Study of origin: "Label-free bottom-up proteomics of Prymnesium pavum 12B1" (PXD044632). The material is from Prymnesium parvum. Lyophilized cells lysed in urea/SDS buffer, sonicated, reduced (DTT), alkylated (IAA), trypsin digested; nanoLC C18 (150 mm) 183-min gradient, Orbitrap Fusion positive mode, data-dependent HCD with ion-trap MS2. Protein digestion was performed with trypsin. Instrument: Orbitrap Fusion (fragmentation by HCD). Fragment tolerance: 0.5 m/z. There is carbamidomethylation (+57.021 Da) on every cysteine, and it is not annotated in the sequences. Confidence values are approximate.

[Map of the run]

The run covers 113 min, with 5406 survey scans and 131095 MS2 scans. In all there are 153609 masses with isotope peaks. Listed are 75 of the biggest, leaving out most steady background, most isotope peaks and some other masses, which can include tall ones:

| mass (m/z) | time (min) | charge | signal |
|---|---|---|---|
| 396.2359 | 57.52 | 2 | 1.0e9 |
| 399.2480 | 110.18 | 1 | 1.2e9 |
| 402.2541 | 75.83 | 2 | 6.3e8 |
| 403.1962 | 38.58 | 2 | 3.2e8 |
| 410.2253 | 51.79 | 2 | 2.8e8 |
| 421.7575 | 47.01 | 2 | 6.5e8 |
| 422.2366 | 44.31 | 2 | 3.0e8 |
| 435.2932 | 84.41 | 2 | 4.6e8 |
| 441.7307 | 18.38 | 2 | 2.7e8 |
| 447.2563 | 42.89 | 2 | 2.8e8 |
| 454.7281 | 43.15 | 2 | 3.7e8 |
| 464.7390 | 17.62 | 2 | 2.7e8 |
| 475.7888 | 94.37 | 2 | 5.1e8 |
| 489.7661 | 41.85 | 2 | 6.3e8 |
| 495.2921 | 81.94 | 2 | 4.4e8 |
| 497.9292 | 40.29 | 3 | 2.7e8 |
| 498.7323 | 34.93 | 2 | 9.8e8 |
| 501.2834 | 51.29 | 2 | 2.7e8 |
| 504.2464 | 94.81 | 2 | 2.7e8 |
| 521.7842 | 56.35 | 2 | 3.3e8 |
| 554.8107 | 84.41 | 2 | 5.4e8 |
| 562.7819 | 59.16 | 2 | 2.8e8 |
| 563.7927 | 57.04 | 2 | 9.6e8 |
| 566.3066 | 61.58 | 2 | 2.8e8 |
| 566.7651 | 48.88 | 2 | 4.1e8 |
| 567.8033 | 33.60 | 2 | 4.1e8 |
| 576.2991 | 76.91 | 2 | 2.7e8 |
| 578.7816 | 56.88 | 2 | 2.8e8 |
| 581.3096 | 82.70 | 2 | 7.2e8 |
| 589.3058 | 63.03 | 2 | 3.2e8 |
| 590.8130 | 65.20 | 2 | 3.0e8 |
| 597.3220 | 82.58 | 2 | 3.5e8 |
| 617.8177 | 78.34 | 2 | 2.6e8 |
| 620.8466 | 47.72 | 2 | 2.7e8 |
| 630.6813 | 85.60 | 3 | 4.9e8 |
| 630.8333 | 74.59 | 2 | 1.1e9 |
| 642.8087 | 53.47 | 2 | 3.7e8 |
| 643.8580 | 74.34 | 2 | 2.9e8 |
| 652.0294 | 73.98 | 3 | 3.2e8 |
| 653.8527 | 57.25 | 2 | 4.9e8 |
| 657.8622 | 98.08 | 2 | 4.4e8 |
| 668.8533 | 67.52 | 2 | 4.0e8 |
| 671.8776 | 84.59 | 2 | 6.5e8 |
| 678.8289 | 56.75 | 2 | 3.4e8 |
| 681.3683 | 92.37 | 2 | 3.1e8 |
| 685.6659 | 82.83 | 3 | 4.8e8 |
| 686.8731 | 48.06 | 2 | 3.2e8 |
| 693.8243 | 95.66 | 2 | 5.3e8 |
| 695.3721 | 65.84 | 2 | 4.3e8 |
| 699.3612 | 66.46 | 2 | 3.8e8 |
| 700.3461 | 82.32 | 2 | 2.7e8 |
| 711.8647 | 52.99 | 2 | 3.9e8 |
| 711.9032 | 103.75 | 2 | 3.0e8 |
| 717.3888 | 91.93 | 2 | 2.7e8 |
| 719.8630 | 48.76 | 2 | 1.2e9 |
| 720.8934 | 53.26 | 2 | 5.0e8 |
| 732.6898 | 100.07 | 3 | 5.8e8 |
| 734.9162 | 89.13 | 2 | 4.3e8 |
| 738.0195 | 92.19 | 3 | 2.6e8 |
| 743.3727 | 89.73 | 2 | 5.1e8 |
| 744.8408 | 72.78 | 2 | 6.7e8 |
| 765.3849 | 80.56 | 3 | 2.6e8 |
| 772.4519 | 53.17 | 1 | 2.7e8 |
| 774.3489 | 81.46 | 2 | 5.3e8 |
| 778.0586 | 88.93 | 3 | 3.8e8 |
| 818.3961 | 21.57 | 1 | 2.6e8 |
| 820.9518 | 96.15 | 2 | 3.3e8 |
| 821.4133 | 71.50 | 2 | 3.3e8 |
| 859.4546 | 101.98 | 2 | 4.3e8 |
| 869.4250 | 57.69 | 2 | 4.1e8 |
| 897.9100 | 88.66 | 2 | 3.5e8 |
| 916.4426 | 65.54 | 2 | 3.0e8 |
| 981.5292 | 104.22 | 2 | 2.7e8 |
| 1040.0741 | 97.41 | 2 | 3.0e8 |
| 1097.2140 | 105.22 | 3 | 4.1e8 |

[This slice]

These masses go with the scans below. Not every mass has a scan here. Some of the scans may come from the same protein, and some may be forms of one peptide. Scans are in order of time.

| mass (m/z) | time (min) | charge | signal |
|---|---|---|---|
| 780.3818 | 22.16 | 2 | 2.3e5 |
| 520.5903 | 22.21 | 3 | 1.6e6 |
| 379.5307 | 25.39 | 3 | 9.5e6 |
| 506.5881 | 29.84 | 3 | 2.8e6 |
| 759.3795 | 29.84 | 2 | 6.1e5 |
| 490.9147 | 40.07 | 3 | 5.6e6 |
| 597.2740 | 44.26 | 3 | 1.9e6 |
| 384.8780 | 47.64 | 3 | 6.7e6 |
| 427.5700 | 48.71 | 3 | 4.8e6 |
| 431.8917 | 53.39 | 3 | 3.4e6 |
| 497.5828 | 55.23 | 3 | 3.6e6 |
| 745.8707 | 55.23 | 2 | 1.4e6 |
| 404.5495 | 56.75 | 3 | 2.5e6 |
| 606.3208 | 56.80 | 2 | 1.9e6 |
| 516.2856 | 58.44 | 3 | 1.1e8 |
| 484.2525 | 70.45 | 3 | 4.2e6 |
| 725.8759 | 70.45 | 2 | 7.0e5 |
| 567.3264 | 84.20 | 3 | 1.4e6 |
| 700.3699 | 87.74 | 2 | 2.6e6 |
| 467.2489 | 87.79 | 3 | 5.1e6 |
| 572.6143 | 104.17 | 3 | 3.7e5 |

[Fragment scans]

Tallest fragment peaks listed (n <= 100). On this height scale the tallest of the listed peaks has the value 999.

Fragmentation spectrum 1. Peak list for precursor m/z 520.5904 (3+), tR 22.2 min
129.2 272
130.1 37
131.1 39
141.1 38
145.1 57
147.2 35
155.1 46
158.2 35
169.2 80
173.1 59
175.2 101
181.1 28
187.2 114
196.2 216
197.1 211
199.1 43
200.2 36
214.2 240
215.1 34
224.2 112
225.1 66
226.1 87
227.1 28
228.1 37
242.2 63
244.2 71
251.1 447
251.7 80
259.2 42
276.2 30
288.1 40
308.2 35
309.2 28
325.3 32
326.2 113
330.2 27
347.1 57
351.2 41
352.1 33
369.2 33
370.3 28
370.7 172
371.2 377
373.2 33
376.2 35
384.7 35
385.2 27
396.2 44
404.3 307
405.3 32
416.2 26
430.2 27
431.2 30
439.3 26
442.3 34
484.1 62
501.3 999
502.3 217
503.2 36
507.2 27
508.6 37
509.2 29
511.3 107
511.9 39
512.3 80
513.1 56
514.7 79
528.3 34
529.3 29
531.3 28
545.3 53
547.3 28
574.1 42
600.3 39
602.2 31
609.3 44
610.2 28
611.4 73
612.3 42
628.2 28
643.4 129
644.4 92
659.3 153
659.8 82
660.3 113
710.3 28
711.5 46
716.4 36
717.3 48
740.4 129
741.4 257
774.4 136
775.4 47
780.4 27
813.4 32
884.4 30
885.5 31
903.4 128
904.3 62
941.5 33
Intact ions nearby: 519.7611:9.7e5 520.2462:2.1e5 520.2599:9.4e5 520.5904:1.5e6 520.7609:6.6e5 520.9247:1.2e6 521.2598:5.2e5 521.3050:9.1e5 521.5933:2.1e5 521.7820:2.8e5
Match: QLTADKEDGTPGATR [0.99]
Source protein: polyribonucleotide nucleotidyltransferase (AB1Y20_019458, A0AB34JR88)
Fragment annotation: [(175.2, "y1"), (214.2, "a2"), (224.2, "b2-H2O"), (242.2, "b2"), (251.1, "y5++"), (276.2, "y2"), (326.2, "b3-NH3"), (404.3, "y4"), (405.3, "y4 isotope"), (501.3, "y5"), (502.3, "y5 isotope"), (511.3, "b5-H2O"), (609.3, "y12++"), (659.3, "y7"), (659.8, "y13++"), (716.4, "y14++"), (774.4, "y8"), (775.4, "y8 isotope"), (903.4, "y9"), (904.3, "y9 isotope")]

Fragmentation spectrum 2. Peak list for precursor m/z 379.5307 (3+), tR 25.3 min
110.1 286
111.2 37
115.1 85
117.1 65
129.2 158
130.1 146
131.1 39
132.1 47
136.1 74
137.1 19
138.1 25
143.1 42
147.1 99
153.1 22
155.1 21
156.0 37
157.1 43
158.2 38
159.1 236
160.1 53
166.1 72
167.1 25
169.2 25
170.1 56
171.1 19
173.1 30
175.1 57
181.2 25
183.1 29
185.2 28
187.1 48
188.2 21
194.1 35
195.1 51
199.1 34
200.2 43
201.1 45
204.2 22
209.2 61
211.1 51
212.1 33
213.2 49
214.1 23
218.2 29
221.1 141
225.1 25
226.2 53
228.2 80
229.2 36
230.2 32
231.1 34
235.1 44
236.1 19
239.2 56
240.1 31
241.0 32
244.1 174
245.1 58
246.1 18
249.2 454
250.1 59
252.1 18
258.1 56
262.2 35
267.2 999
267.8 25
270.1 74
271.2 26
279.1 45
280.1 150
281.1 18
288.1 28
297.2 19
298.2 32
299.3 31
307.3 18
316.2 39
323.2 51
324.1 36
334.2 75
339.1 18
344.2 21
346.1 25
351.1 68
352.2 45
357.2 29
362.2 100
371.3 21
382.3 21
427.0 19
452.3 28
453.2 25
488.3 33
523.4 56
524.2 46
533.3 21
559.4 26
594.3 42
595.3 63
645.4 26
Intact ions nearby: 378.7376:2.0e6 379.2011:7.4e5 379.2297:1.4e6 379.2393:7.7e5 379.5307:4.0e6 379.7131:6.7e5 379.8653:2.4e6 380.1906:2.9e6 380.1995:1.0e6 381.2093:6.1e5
Match: none found

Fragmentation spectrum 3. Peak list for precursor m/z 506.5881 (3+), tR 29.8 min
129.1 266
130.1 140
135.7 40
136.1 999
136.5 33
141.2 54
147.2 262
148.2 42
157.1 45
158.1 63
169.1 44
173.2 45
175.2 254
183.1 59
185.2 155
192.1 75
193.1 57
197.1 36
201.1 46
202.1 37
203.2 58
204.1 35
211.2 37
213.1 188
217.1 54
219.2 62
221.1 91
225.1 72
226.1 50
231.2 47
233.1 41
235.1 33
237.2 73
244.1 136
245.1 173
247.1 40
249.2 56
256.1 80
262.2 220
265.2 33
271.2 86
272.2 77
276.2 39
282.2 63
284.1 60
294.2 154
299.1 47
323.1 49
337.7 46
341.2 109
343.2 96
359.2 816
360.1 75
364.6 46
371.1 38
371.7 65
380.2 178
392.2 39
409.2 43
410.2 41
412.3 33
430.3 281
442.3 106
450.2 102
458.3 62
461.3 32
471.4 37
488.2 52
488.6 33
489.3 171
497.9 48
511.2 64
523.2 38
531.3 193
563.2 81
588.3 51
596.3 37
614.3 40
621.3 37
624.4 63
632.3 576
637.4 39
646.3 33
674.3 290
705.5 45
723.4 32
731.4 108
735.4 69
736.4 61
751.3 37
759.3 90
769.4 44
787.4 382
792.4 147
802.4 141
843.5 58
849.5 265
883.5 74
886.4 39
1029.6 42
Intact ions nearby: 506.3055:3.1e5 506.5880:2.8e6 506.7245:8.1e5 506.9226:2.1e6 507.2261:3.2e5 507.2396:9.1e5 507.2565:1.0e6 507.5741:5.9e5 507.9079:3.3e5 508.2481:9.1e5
Match: YTSHGQLVTTAPDK [0.99]
Source protein: YncI copper-binding domain-containing protein (AB1Y20_005146, A0AB34J3F4)
Fragment annotation: [(129.1, "y1-H2O"), (136.1, "immonium Y"), (147.2, "y1"), (237.2, "a2"), (244.1, "y2-H2O"), (245.1, "y2-NH3 or b4++"), (247.1, "b2-H2O"), (262.2, "y2"), (265.2, "b2"), (341.2, "y3-H2O"), (359.2, "y3"), (360.1, "y3 isotope"), (412.3, "y4-H2O"), (430.3, "y4"), (489.3, "b4"), (531.3, "y5"), (632.3, "y6"), (674.3, "b6"), (731.4, "y7"), (787.4, "b7"), (886.4, "b8"), (1029.6, "y10")]

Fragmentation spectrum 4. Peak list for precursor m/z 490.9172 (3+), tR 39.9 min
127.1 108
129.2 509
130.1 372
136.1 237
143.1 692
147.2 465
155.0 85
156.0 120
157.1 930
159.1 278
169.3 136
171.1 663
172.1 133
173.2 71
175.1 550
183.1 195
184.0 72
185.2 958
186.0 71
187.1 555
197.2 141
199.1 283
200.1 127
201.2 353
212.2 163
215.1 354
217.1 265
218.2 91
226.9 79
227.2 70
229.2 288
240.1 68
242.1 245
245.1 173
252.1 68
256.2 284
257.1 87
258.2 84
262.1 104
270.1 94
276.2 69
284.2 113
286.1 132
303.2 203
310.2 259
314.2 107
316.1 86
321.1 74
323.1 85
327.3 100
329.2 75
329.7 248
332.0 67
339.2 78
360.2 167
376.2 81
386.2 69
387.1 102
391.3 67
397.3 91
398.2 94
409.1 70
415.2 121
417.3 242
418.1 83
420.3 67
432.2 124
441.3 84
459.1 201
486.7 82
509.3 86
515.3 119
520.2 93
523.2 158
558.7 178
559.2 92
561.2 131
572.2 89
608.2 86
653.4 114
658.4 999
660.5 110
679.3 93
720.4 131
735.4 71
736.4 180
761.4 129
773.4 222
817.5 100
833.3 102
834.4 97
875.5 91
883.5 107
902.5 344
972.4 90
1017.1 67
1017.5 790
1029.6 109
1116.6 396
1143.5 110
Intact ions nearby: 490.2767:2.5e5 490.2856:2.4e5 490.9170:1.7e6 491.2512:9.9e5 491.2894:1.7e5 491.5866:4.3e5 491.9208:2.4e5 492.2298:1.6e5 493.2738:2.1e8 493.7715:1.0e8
Match: LAAVVDEDPEEKR [0.99]
Source protein: ATP-dependent transporter ycf16 (AB1Y20_014080, A0AB34IGX6)
Fragment annotation: [(157.1, "a2 or y1-H2O"), (175.1, "y1"), (185.2, "b2"), (256.2, "b3"), (276.2, "b6-H2O++"), (303.2, "y2"), (327.3, "a4"), (329.7, "y5++"), (387.1, "y6++"), (415.2, "y3-NH3"), (432.2, "y3"), (509.3, "y8++"), (520.2, "b10++"), (558.7, "y9++"), (561.2, "y4"), (608.2, "y10++"), (658.4, "y5"), (679.3, "y12++"), (773.4, "y6"), (902.5, "y7"), (1017.5, "y8"), (1116.6, "y9")]

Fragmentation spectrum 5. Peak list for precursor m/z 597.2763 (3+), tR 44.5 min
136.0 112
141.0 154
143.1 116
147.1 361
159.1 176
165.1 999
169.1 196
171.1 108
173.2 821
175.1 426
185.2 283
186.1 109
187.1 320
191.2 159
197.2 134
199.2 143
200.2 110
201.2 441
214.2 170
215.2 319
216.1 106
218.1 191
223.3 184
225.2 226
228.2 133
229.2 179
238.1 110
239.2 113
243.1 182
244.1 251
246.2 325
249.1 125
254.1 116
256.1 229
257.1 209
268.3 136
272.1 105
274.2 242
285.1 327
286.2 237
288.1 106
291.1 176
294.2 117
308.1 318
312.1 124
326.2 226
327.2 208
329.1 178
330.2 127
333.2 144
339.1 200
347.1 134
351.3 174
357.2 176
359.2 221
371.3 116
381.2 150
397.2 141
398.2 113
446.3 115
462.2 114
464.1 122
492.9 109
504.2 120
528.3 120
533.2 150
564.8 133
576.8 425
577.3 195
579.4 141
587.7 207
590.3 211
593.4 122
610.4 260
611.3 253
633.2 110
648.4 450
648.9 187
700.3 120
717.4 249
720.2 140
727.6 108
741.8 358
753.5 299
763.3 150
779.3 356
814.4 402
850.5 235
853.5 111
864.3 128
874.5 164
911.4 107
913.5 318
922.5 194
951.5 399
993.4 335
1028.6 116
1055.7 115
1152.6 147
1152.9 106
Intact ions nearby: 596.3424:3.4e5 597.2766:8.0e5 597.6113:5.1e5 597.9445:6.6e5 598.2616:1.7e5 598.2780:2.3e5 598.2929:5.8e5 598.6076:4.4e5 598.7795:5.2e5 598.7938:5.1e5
Match: FCGEGSPAAVSHGSISAR [0.99]
Source protein: Mind bomb SH3 repeat domain-containing protein (AB1Y20_014274, A0AB34IEQ3)
Fragment annotation: [(175.1, "y1"), (228.2, "y2-H2O"), (246.2, "y2"), (308.1, "b2"), (333.2, "y3"), (446.3, "y4"), (492.9, "y10++"), (528.3, "y11++"), (533.2, "y5"), (576.8, "y12++"), (590.3, "y6"), (648.9, "y14++"), (741.8, "y16++"), (814.4, "y8"), (913.5, "y9"), (1152.6, "y12")]

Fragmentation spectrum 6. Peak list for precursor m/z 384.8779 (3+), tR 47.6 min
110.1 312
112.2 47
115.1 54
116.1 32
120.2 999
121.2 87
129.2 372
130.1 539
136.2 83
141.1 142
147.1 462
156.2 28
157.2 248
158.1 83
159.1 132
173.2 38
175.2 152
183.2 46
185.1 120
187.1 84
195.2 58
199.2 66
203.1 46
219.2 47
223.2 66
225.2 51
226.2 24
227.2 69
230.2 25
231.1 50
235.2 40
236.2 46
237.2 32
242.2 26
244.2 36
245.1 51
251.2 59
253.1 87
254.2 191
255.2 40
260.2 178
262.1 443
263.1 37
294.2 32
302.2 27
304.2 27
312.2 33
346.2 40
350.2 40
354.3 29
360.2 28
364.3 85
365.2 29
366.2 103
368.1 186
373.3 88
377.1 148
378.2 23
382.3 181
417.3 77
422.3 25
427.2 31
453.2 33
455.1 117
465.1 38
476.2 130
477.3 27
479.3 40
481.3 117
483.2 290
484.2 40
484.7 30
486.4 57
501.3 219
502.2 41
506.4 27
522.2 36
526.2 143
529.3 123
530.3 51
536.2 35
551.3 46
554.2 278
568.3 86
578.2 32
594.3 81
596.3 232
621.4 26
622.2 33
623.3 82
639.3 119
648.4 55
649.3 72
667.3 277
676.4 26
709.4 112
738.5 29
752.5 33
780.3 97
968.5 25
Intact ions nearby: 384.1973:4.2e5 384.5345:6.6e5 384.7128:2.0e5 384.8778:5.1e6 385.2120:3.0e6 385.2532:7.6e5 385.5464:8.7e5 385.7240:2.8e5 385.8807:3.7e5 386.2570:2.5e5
Match: LADDDHIIIK [0.99]
Source protein: T-complex protein 1 subunit alpha (AB1Y20_007329, A0AB34IV01)
Fragment annotation: [(110.1, "immonium H"), (129.2, "y1-H2O"), (130.1, "y1-NH3"), (147.1, "y1"), (157.2, "a2"), (185.1, "b2"), (187.1, "y3++"), (260.2, "y2"), (373.3, "y3"), (486.4, "y4"), (623.3, "y5"), (667.3, "b6"), (738.5, "y6"), (780.3, "b7"), (968.5, "y8")]

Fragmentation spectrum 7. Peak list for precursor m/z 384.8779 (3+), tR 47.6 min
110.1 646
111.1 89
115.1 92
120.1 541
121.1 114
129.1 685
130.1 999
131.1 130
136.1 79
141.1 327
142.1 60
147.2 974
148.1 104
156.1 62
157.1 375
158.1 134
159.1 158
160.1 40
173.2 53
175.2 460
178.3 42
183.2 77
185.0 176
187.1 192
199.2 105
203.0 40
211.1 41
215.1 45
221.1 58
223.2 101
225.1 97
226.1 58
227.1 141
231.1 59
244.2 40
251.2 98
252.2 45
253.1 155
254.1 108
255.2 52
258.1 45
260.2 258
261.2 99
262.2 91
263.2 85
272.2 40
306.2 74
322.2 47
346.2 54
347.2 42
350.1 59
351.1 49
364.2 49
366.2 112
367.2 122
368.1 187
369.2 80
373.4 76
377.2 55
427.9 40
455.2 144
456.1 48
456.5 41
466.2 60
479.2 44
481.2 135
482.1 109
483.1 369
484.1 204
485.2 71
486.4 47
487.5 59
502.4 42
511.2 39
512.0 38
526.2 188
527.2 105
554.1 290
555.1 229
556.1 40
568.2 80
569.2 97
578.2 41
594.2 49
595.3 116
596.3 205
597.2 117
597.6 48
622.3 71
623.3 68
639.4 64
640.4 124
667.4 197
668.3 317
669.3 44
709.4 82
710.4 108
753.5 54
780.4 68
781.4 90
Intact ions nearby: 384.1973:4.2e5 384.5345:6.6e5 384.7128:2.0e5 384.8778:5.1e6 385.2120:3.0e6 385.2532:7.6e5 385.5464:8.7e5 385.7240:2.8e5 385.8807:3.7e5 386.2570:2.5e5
Same precursor as scan 6 and at about the same time. Shared peaks include scan 6's b2, b6, b7, y1, y2 and y3.
Match: LADDDHIIIK [0.90]
Source protein: T-complex protein 1 subunit alpha (AB1Y20_007329, A0AB34IV01)
Fragment annotation: [(110.1, "immonium H"), (129.1, "y1-H2O"), (147.2, "y1"), (157.1, "a2"), (185.0, "b2"), (260.2, "y2"), (272.2, "a3"), (373.4, "y3"), (667.4, "b6"), (780.4, "b7")]

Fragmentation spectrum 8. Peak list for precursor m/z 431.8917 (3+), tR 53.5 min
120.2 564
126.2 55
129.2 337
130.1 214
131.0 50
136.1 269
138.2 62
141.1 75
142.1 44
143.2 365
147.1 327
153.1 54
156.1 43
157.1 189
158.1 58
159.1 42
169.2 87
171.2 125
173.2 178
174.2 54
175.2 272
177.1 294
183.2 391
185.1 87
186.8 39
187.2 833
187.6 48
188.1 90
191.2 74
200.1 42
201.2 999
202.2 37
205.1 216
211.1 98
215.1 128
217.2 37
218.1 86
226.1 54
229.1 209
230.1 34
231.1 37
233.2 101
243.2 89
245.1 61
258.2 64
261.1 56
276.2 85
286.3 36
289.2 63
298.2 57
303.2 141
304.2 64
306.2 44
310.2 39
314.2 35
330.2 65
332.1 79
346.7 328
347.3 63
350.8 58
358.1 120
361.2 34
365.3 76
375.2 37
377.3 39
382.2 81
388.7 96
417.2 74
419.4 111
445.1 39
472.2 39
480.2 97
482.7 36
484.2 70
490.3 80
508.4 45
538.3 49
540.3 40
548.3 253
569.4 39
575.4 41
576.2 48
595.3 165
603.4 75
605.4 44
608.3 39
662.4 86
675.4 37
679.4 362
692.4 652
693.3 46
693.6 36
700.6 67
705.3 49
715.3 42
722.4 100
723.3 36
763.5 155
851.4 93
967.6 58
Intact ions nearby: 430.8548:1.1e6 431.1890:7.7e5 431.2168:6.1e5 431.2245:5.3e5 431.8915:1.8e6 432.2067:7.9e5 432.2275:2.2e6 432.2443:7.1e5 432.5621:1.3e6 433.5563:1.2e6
Match: TLDLENKDFAK [0.99]
Source protein: t-SNARE coiled-coil homology domain-containing protein (AB1Y20_016694, A0AB34IDR0)
Fragment annotation: [(120.2, "immonium F"), (129.2, "y1-H2O"), (147.1, "y1"), (183.2, "y3++"), (187.2, "a2"), (215.1, "b2"), (218.1, "y2"), (330.2, "b3"), (365.3, "y3"), (480.2, "y4"), (608.3, "y5"), (722.4, "y6"), (723.3, "y6 isotope"), (851.4, "y7")]

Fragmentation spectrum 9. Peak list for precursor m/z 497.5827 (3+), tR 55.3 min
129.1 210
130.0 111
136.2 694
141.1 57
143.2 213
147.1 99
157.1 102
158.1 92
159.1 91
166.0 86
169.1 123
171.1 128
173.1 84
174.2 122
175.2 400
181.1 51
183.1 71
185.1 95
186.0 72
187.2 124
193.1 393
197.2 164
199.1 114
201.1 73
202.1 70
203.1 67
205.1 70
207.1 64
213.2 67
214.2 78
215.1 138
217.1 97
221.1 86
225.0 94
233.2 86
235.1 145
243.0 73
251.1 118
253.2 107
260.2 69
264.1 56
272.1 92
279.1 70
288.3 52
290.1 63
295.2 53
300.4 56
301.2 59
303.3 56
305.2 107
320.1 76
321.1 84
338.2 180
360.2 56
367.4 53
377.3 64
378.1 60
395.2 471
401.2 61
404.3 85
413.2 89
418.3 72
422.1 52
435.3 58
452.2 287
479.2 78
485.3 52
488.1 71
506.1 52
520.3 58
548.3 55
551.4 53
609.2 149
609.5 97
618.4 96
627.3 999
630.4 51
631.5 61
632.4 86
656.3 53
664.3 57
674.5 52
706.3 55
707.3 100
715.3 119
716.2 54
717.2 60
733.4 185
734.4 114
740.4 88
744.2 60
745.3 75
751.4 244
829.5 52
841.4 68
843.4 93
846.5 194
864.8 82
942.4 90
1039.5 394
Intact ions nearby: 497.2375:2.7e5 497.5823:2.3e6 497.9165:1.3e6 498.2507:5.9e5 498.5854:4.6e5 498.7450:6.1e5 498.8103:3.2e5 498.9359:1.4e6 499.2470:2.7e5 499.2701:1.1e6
Match: NSIHPTTIMTGYR [0.99]
Source protein: T-complex protein 1 subunit alpha (AB1Y20_007329, A0AB34IV01)
Fragment annotation: [(136.2, "immonium Y"), (157.1, "y1-H2O"), (174.2, "a2"), (175.2, "y1"), (185.1, "b2-NH3"), (320.1, "y2-H2O"), (338.2, "y2"), (395.2, "y3"), (452.2, "b4"), (479.2, "y4-NH3"), (520.3, "y9++"), (627.3, "y5"), (740.4, "y6"), (751.4, "b7"), (841.4, "y7"), (846.5, "b8-H2O"), (942.4, "y8"), (1039.5, "y9")]

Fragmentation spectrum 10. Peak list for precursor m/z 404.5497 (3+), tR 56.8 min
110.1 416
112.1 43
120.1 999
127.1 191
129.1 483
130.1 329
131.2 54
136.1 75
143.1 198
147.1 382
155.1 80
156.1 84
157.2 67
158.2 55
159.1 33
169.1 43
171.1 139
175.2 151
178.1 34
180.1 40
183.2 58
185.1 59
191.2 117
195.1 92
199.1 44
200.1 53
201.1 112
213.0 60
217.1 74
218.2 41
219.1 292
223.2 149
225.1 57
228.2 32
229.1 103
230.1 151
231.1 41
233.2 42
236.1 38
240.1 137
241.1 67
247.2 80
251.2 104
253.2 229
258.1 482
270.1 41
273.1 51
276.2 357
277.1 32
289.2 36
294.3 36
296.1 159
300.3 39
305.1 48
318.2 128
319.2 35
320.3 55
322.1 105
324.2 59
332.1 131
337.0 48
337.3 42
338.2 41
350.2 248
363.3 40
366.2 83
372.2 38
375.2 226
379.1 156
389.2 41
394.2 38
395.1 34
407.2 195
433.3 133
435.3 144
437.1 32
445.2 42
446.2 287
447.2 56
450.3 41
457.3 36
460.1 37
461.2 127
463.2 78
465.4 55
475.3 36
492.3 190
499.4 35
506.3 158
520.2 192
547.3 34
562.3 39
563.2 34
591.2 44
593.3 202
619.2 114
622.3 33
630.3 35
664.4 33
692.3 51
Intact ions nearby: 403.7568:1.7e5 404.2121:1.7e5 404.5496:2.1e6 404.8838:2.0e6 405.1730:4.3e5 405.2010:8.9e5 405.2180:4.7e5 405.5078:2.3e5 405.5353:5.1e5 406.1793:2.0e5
Match: GPDHIVFAVEK [0.99]
Source protein: Proteasome subunit alpha type (AB1Y20_001366, A0AB34K9F0)
Fragment annotation: [(110.1, "immonium H"), (120.1, "immonium F"), (127.1, "a2"), (129.1, "y1-H2O"), (147.1, "y1"), (155.1, "b2"), (258.1, "y2-H2O"), (270.1, "b3"), (276.2, "y2"), (375.2, "y3"), (379.1, "a4"), (407.2, "b4"), (446.2, "y4"), (447.2, "y4 isotope"), (520.2, "b5"), (593.3, "y5"), (692.3, "y6")]

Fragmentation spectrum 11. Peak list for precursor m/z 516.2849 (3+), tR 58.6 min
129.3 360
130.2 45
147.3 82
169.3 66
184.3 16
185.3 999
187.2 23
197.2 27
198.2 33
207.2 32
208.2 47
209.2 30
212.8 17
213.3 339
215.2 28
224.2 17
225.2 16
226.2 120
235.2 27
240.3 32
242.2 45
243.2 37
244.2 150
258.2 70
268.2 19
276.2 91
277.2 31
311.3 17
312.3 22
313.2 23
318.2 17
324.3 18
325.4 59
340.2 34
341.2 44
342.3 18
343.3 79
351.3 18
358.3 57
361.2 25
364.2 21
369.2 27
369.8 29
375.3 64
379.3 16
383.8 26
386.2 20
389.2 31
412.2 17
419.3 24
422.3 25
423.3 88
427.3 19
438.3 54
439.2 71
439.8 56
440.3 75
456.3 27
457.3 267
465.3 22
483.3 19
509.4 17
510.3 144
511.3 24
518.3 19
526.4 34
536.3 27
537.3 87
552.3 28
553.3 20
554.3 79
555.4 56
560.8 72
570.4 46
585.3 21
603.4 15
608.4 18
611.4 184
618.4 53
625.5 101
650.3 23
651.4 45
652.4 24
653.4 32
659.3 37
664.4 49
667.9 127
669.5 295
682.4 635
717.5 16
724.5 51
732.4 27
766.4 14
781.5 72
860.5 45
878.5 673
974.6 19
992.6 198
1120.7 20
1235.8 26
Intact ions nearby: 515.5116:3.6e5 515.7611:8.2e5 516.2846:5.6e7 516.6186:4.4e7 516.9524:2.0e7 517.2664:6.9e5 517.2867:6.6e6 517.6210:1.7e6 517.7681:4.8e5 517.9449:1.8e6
Match: unassigned

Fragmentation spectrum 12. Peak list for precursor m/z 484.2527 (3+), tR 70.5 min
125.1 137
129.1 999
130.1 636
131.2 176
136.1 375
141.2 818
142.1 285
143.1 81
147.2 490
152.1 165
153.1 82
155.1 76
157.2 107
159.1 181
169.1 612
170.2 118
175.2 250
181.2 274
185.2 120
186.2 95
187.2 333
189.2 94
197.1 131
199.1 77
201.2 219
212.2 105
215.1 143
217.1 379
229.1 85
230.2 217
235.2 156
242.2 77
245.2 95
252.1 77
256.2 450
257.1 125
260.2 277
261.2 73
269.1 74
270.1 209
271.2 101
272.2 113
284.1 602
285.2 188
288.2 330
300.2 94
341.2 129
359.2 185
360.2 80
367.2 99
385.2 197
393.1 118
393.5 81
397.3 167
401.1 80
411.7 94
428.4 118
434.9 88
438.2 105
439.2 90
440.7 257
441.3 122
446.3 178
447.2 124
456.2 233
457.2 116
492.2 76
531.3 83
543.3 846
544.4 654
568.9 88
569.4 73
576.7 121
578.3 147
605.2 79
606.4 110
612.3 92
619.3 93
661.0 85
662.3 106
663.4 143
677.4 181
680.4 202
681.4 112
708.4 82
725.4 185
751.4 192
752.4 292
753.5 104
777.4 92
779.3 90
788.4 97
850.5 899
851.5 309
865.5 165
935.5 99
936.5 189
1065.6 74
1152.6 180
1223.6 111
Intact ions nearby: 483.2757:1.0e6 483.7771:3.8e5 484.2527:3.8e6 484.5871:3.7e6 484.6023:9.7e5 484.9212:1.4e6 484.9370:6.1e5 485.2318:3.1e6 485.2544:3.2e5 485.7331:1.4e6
Match: MPASEAIAHPWIK [0.99]
Source protein: Non-specific serine/threonine protein kinase (AB1Y20_001967, A0AB34J833)
Fragment annotation: [(129.1, "y1-H2O"), (147.2, "y1"), (159.1, "immonium W"), (201.2, "a2"), (229.1, "b2"), (242.2, "y2-H2O"), (260.2, "y2"), (272.2, "a3 or y4++"), (300.2, "b3"), (446.3, "y3"), (543.3, "y4"), (569.4, "b6-H2O"), (576.7, "y10++"), (663.4, "y5-NH3"), (680.4, "y5"), (681.4, "y5 isotope"), (751.4, "y6"), (935.5, "y8")]

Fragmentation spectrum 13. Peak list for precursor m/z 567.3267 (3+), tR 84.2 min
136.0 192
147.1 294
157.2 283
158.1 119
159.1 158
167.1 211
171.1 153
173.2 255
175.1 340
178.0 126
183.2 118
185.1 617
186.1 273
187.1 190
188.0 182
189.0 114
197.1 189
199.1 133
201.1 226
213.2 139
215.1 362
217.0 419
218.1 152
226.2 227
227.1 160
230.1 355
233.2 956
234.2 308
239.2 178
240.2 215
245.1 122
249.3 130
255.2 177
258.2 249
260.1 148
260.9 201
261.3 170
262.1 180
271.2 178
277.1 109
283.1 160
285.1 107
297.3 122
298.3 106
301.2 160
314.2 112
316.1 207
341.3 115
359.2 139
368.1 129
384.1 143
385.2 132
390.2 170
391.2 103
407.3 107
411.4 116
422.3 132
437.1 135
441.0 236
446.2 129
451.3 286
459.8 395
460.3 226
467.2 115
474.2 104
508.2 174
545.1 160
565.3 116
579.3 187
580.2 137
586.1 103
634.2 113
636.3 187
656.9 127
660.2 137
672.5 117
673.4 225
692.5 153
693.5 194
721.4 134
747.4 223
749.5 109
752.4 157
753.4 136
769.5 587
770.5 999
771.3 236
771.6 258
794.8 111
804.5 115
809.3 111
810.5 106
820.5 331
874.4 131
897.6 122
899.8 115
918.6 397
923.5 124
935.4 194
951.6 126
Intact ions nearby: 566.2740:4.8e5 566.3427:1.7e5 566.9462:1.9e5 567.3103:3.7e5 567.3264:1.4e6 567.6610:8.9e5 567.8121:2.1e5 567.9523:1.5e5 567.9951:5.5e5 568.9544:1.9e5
Match: LLSDLPKLSLSTAWR [0.25]
Source protein: Right handed beta helix domain-containing protein (AB1Y20_021762, A0AB34JJ78), if the peptide is right
Fragment annotation: [(159.1, "immonium W"), (175.1, "y1"), (314.2, "b3"), (441.0, "b8++"), (820.5, "y7")]

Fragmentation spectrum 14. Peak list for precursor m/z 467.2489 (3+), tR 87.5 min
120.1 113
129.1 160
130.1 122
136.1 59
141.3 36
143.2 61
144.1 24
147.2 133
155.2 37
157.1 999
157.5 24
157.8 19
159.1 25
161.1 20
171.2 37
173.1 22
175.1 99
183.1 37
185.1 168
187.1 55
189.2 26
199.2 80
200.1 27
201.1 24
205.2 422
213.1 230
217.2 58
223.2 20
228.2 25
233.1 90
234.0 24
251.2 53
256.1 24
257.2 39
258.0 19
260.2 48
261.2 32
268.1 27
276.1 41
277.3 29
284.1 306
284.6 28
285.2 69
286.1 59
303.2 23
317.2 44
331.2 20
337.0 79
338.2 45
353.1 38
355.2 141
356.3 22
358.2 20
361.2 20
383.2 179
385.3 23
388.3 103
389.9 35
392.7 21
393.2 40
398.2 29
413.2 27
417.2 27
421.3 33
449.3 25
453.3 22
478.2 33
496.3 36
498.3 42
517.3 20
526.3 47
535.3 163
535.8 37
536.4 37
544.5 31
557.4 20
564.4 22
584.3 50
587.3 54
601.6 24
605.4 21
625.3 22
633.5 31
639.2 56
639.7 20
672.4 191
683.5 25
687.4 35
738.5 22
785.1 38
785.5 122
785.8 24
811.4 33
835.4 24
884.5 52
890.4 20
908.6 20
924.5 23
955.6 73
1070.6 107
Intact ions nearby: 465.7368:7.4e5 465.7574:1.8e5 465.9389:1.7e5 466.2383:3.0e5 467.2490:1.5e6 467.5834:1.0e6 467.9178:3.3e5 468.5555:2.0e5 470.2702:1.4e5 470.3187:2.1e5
Match: TMPDAVIHFAGLK [0.99]
Source protein: UDP-glucose 4-epimerase (AB1Y20_008199, A0AB34IWI2)
Fragment annotation: [(120.1, "immonium F"), (129.1, "y1-H2O"), (147.2, "y1"), (205.2, "a2"), (233.1, "b2"), (260.2, "y2"), (317.2, "y3"), (388.3, "y4"), (393.2, "y7++"), (517.3, "y5-H2O"), (535.3, "y5"), (535.8, "y10++"), (584.3, "y11++"), (672.4, "y6"), (785.5, "y7"), (884.5, "y8"), (955.6, "y9"), (1070.6, "y10")]

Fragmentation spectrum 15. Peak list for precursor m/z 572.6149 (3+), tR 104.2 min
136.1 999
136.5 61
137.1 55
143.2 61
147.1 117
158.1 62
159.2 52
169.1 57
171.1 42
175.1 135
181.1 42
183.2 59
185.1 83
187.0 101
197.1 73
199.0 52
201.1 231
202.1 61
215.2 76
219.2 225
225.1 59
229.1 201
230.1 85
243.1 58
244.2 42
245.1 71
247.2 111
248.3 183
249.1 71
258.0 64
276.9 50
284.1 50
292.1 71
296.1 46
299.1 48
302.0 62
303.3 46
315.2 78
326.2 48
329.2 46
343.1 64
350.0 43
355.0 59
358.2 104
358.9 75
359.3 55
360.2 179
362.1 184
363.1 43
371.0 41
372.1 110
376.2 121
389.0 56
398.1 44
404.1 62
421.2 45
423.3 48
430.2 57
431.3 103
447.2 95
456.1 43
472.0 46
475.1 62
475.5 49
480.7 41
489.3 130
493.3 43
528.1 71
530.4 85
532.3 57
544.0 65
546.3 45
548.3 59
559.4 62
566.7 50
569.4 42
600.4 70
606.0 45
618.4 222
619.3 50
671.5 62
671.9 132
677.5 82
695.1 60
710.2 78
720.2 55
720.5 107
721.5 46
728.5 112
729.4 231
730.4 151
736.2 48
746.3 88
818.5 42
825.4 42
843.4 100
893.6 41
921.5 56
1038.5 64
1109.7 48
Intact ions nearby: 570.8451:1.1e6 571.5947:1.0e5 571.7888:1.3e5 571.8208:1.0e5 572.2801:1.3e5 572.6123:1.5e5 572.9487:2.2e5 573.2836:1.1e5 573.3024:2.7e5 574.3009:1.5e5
Match: FVDLMAEYQEIQTK isolated at M+1 [0.99]
Source protein: t-SNARE coiled-coil homology domain-containing protein (AB1Y20_016694, A0AB34IDR0)
Fragment annotation: [(136.1, "immonium Y"), (147.1, "y1"), (219.2, "a2"), (229.1, "b2-H2O"), (247.2, "b2"), (248.3, "y2"), (358.2, "y3-H2O"), (362.1, "b3"), (363.1, "b3 isotope"), (376.2, "y3"), (489.3, "y4"), (600.4, "y5-H2O"), (618.4, "y5"), (619.3, "y5 isotope"), (677.5, "y11++"), (728.5, "y6-H2O"), (729.4, "y6-NH3"), (746.3, "y6"), (1038.5, "y8")]

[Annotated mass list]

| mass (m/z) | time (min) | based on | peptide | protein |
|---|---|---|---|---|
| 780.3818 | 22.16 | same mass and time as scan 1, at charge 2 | QLTADKEDGTPGATR | polyribonucleotide nucleotidyltransferase (A0AB34JR88) |
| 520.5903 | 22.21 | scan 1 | QLTADKEDGTPGATR | polyribonucleotide nucleotidyltransferase (A0AB34JR88) |
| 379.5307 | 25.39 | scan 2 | not assigned | - |
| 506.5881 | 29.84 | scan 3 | YTSHGQLVTTAPDK | YncI copper-binding domain-containing protein (A0AB34J3F4) |
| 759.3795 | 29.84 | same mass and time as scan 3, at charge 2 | YTSHGQLVTTAPDK | YncI copper-binding domain-containing protein (A0AB34J3F4) |
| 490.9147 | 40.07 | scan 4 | LAAVVDEDPEEKR | ATP-dependent transporter ycf16 (A0AB34IGX6) |
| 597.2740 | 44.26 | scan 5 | FCGEGSPAAVSHGSISAR | Mind bomb SH3 repeat domain-containing protein (A0AB34IEQ3) |
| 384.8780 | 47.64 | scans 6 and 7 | LADDDHIIIK | T-complex protein 1 subunit alpha (A0AB34IV01) |
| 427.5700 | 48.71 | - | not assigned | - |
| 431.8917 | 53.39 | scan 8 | TLDLENKDFAK | t-SNARE coiled-coil homology domain-containing protein (A0AB34IDR0) |
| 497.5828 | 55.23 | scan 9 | NSIHPTTIMTGYR | T-complex protein 1 subunit alpha (A0AB34IV01) |
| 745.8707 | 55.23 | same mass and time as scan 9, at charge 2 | NSIHPTTIMTGYR | T-complex protein 1 subunit alpha (A0AB34IV01) |
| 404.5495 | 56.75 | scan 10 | GPDHIVFAVEK | Proteasome subunit alpha type (A0AB34K9F0) |
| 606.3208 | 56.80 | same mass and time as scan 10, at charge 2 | GPDHIVFAVEK | Proteasome subunit alpha type (A0AB34K9F0) |
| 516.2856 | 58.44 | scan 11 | not assigned | - |
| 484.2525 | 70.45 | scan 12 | MPASEAIAHPWIK | Non-specific serine/threonine protein kinase (A0AB34J833) |
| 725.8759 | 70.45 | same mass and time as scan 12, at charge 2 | MPASEAIAHPWIK | Non-specific serine/threonine protein kinase (A0AB34J833) |
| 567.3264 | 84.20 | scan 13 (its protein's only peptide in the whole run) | LLSDLPKLSLSTAWR (only a guess) | Right handed beta helix domain-containing protein (A0AB34JJ78), if the peptide is right (rests on one peptide) |
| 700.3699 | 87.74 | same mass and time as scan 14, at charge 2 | TMPDAVIHFAGLK | UDP-glucose 4-epimerase (A0AB34IWI2) |
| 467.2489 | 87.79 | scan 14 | TMPDAVIHFAGLK | UDP-glucose 4-epimerase (A0AB34IWI2) |
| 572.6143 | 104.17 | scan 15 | FVDLMAEYQEIQTK isolated at M+1 | t-SNARE coiled-coil homology domain-containing protein (A0AB34IDR0) |

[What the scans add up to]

- Scans 6, 7 and 9: 2 peptides of T-complex protein 1 subunit alpha (AB1Y20_007329, A0AB34IV01). These scans cover residues 113-125 and 360-369 of its 548 residues.
- Scans 8 and 15: 2 peptides of t-SNARE coiled-coil homology domain-containing protein (AB1Y20_016694, A0AB34IDR0). These scans cover residues 152-162 and 184-197 of its 386 residues.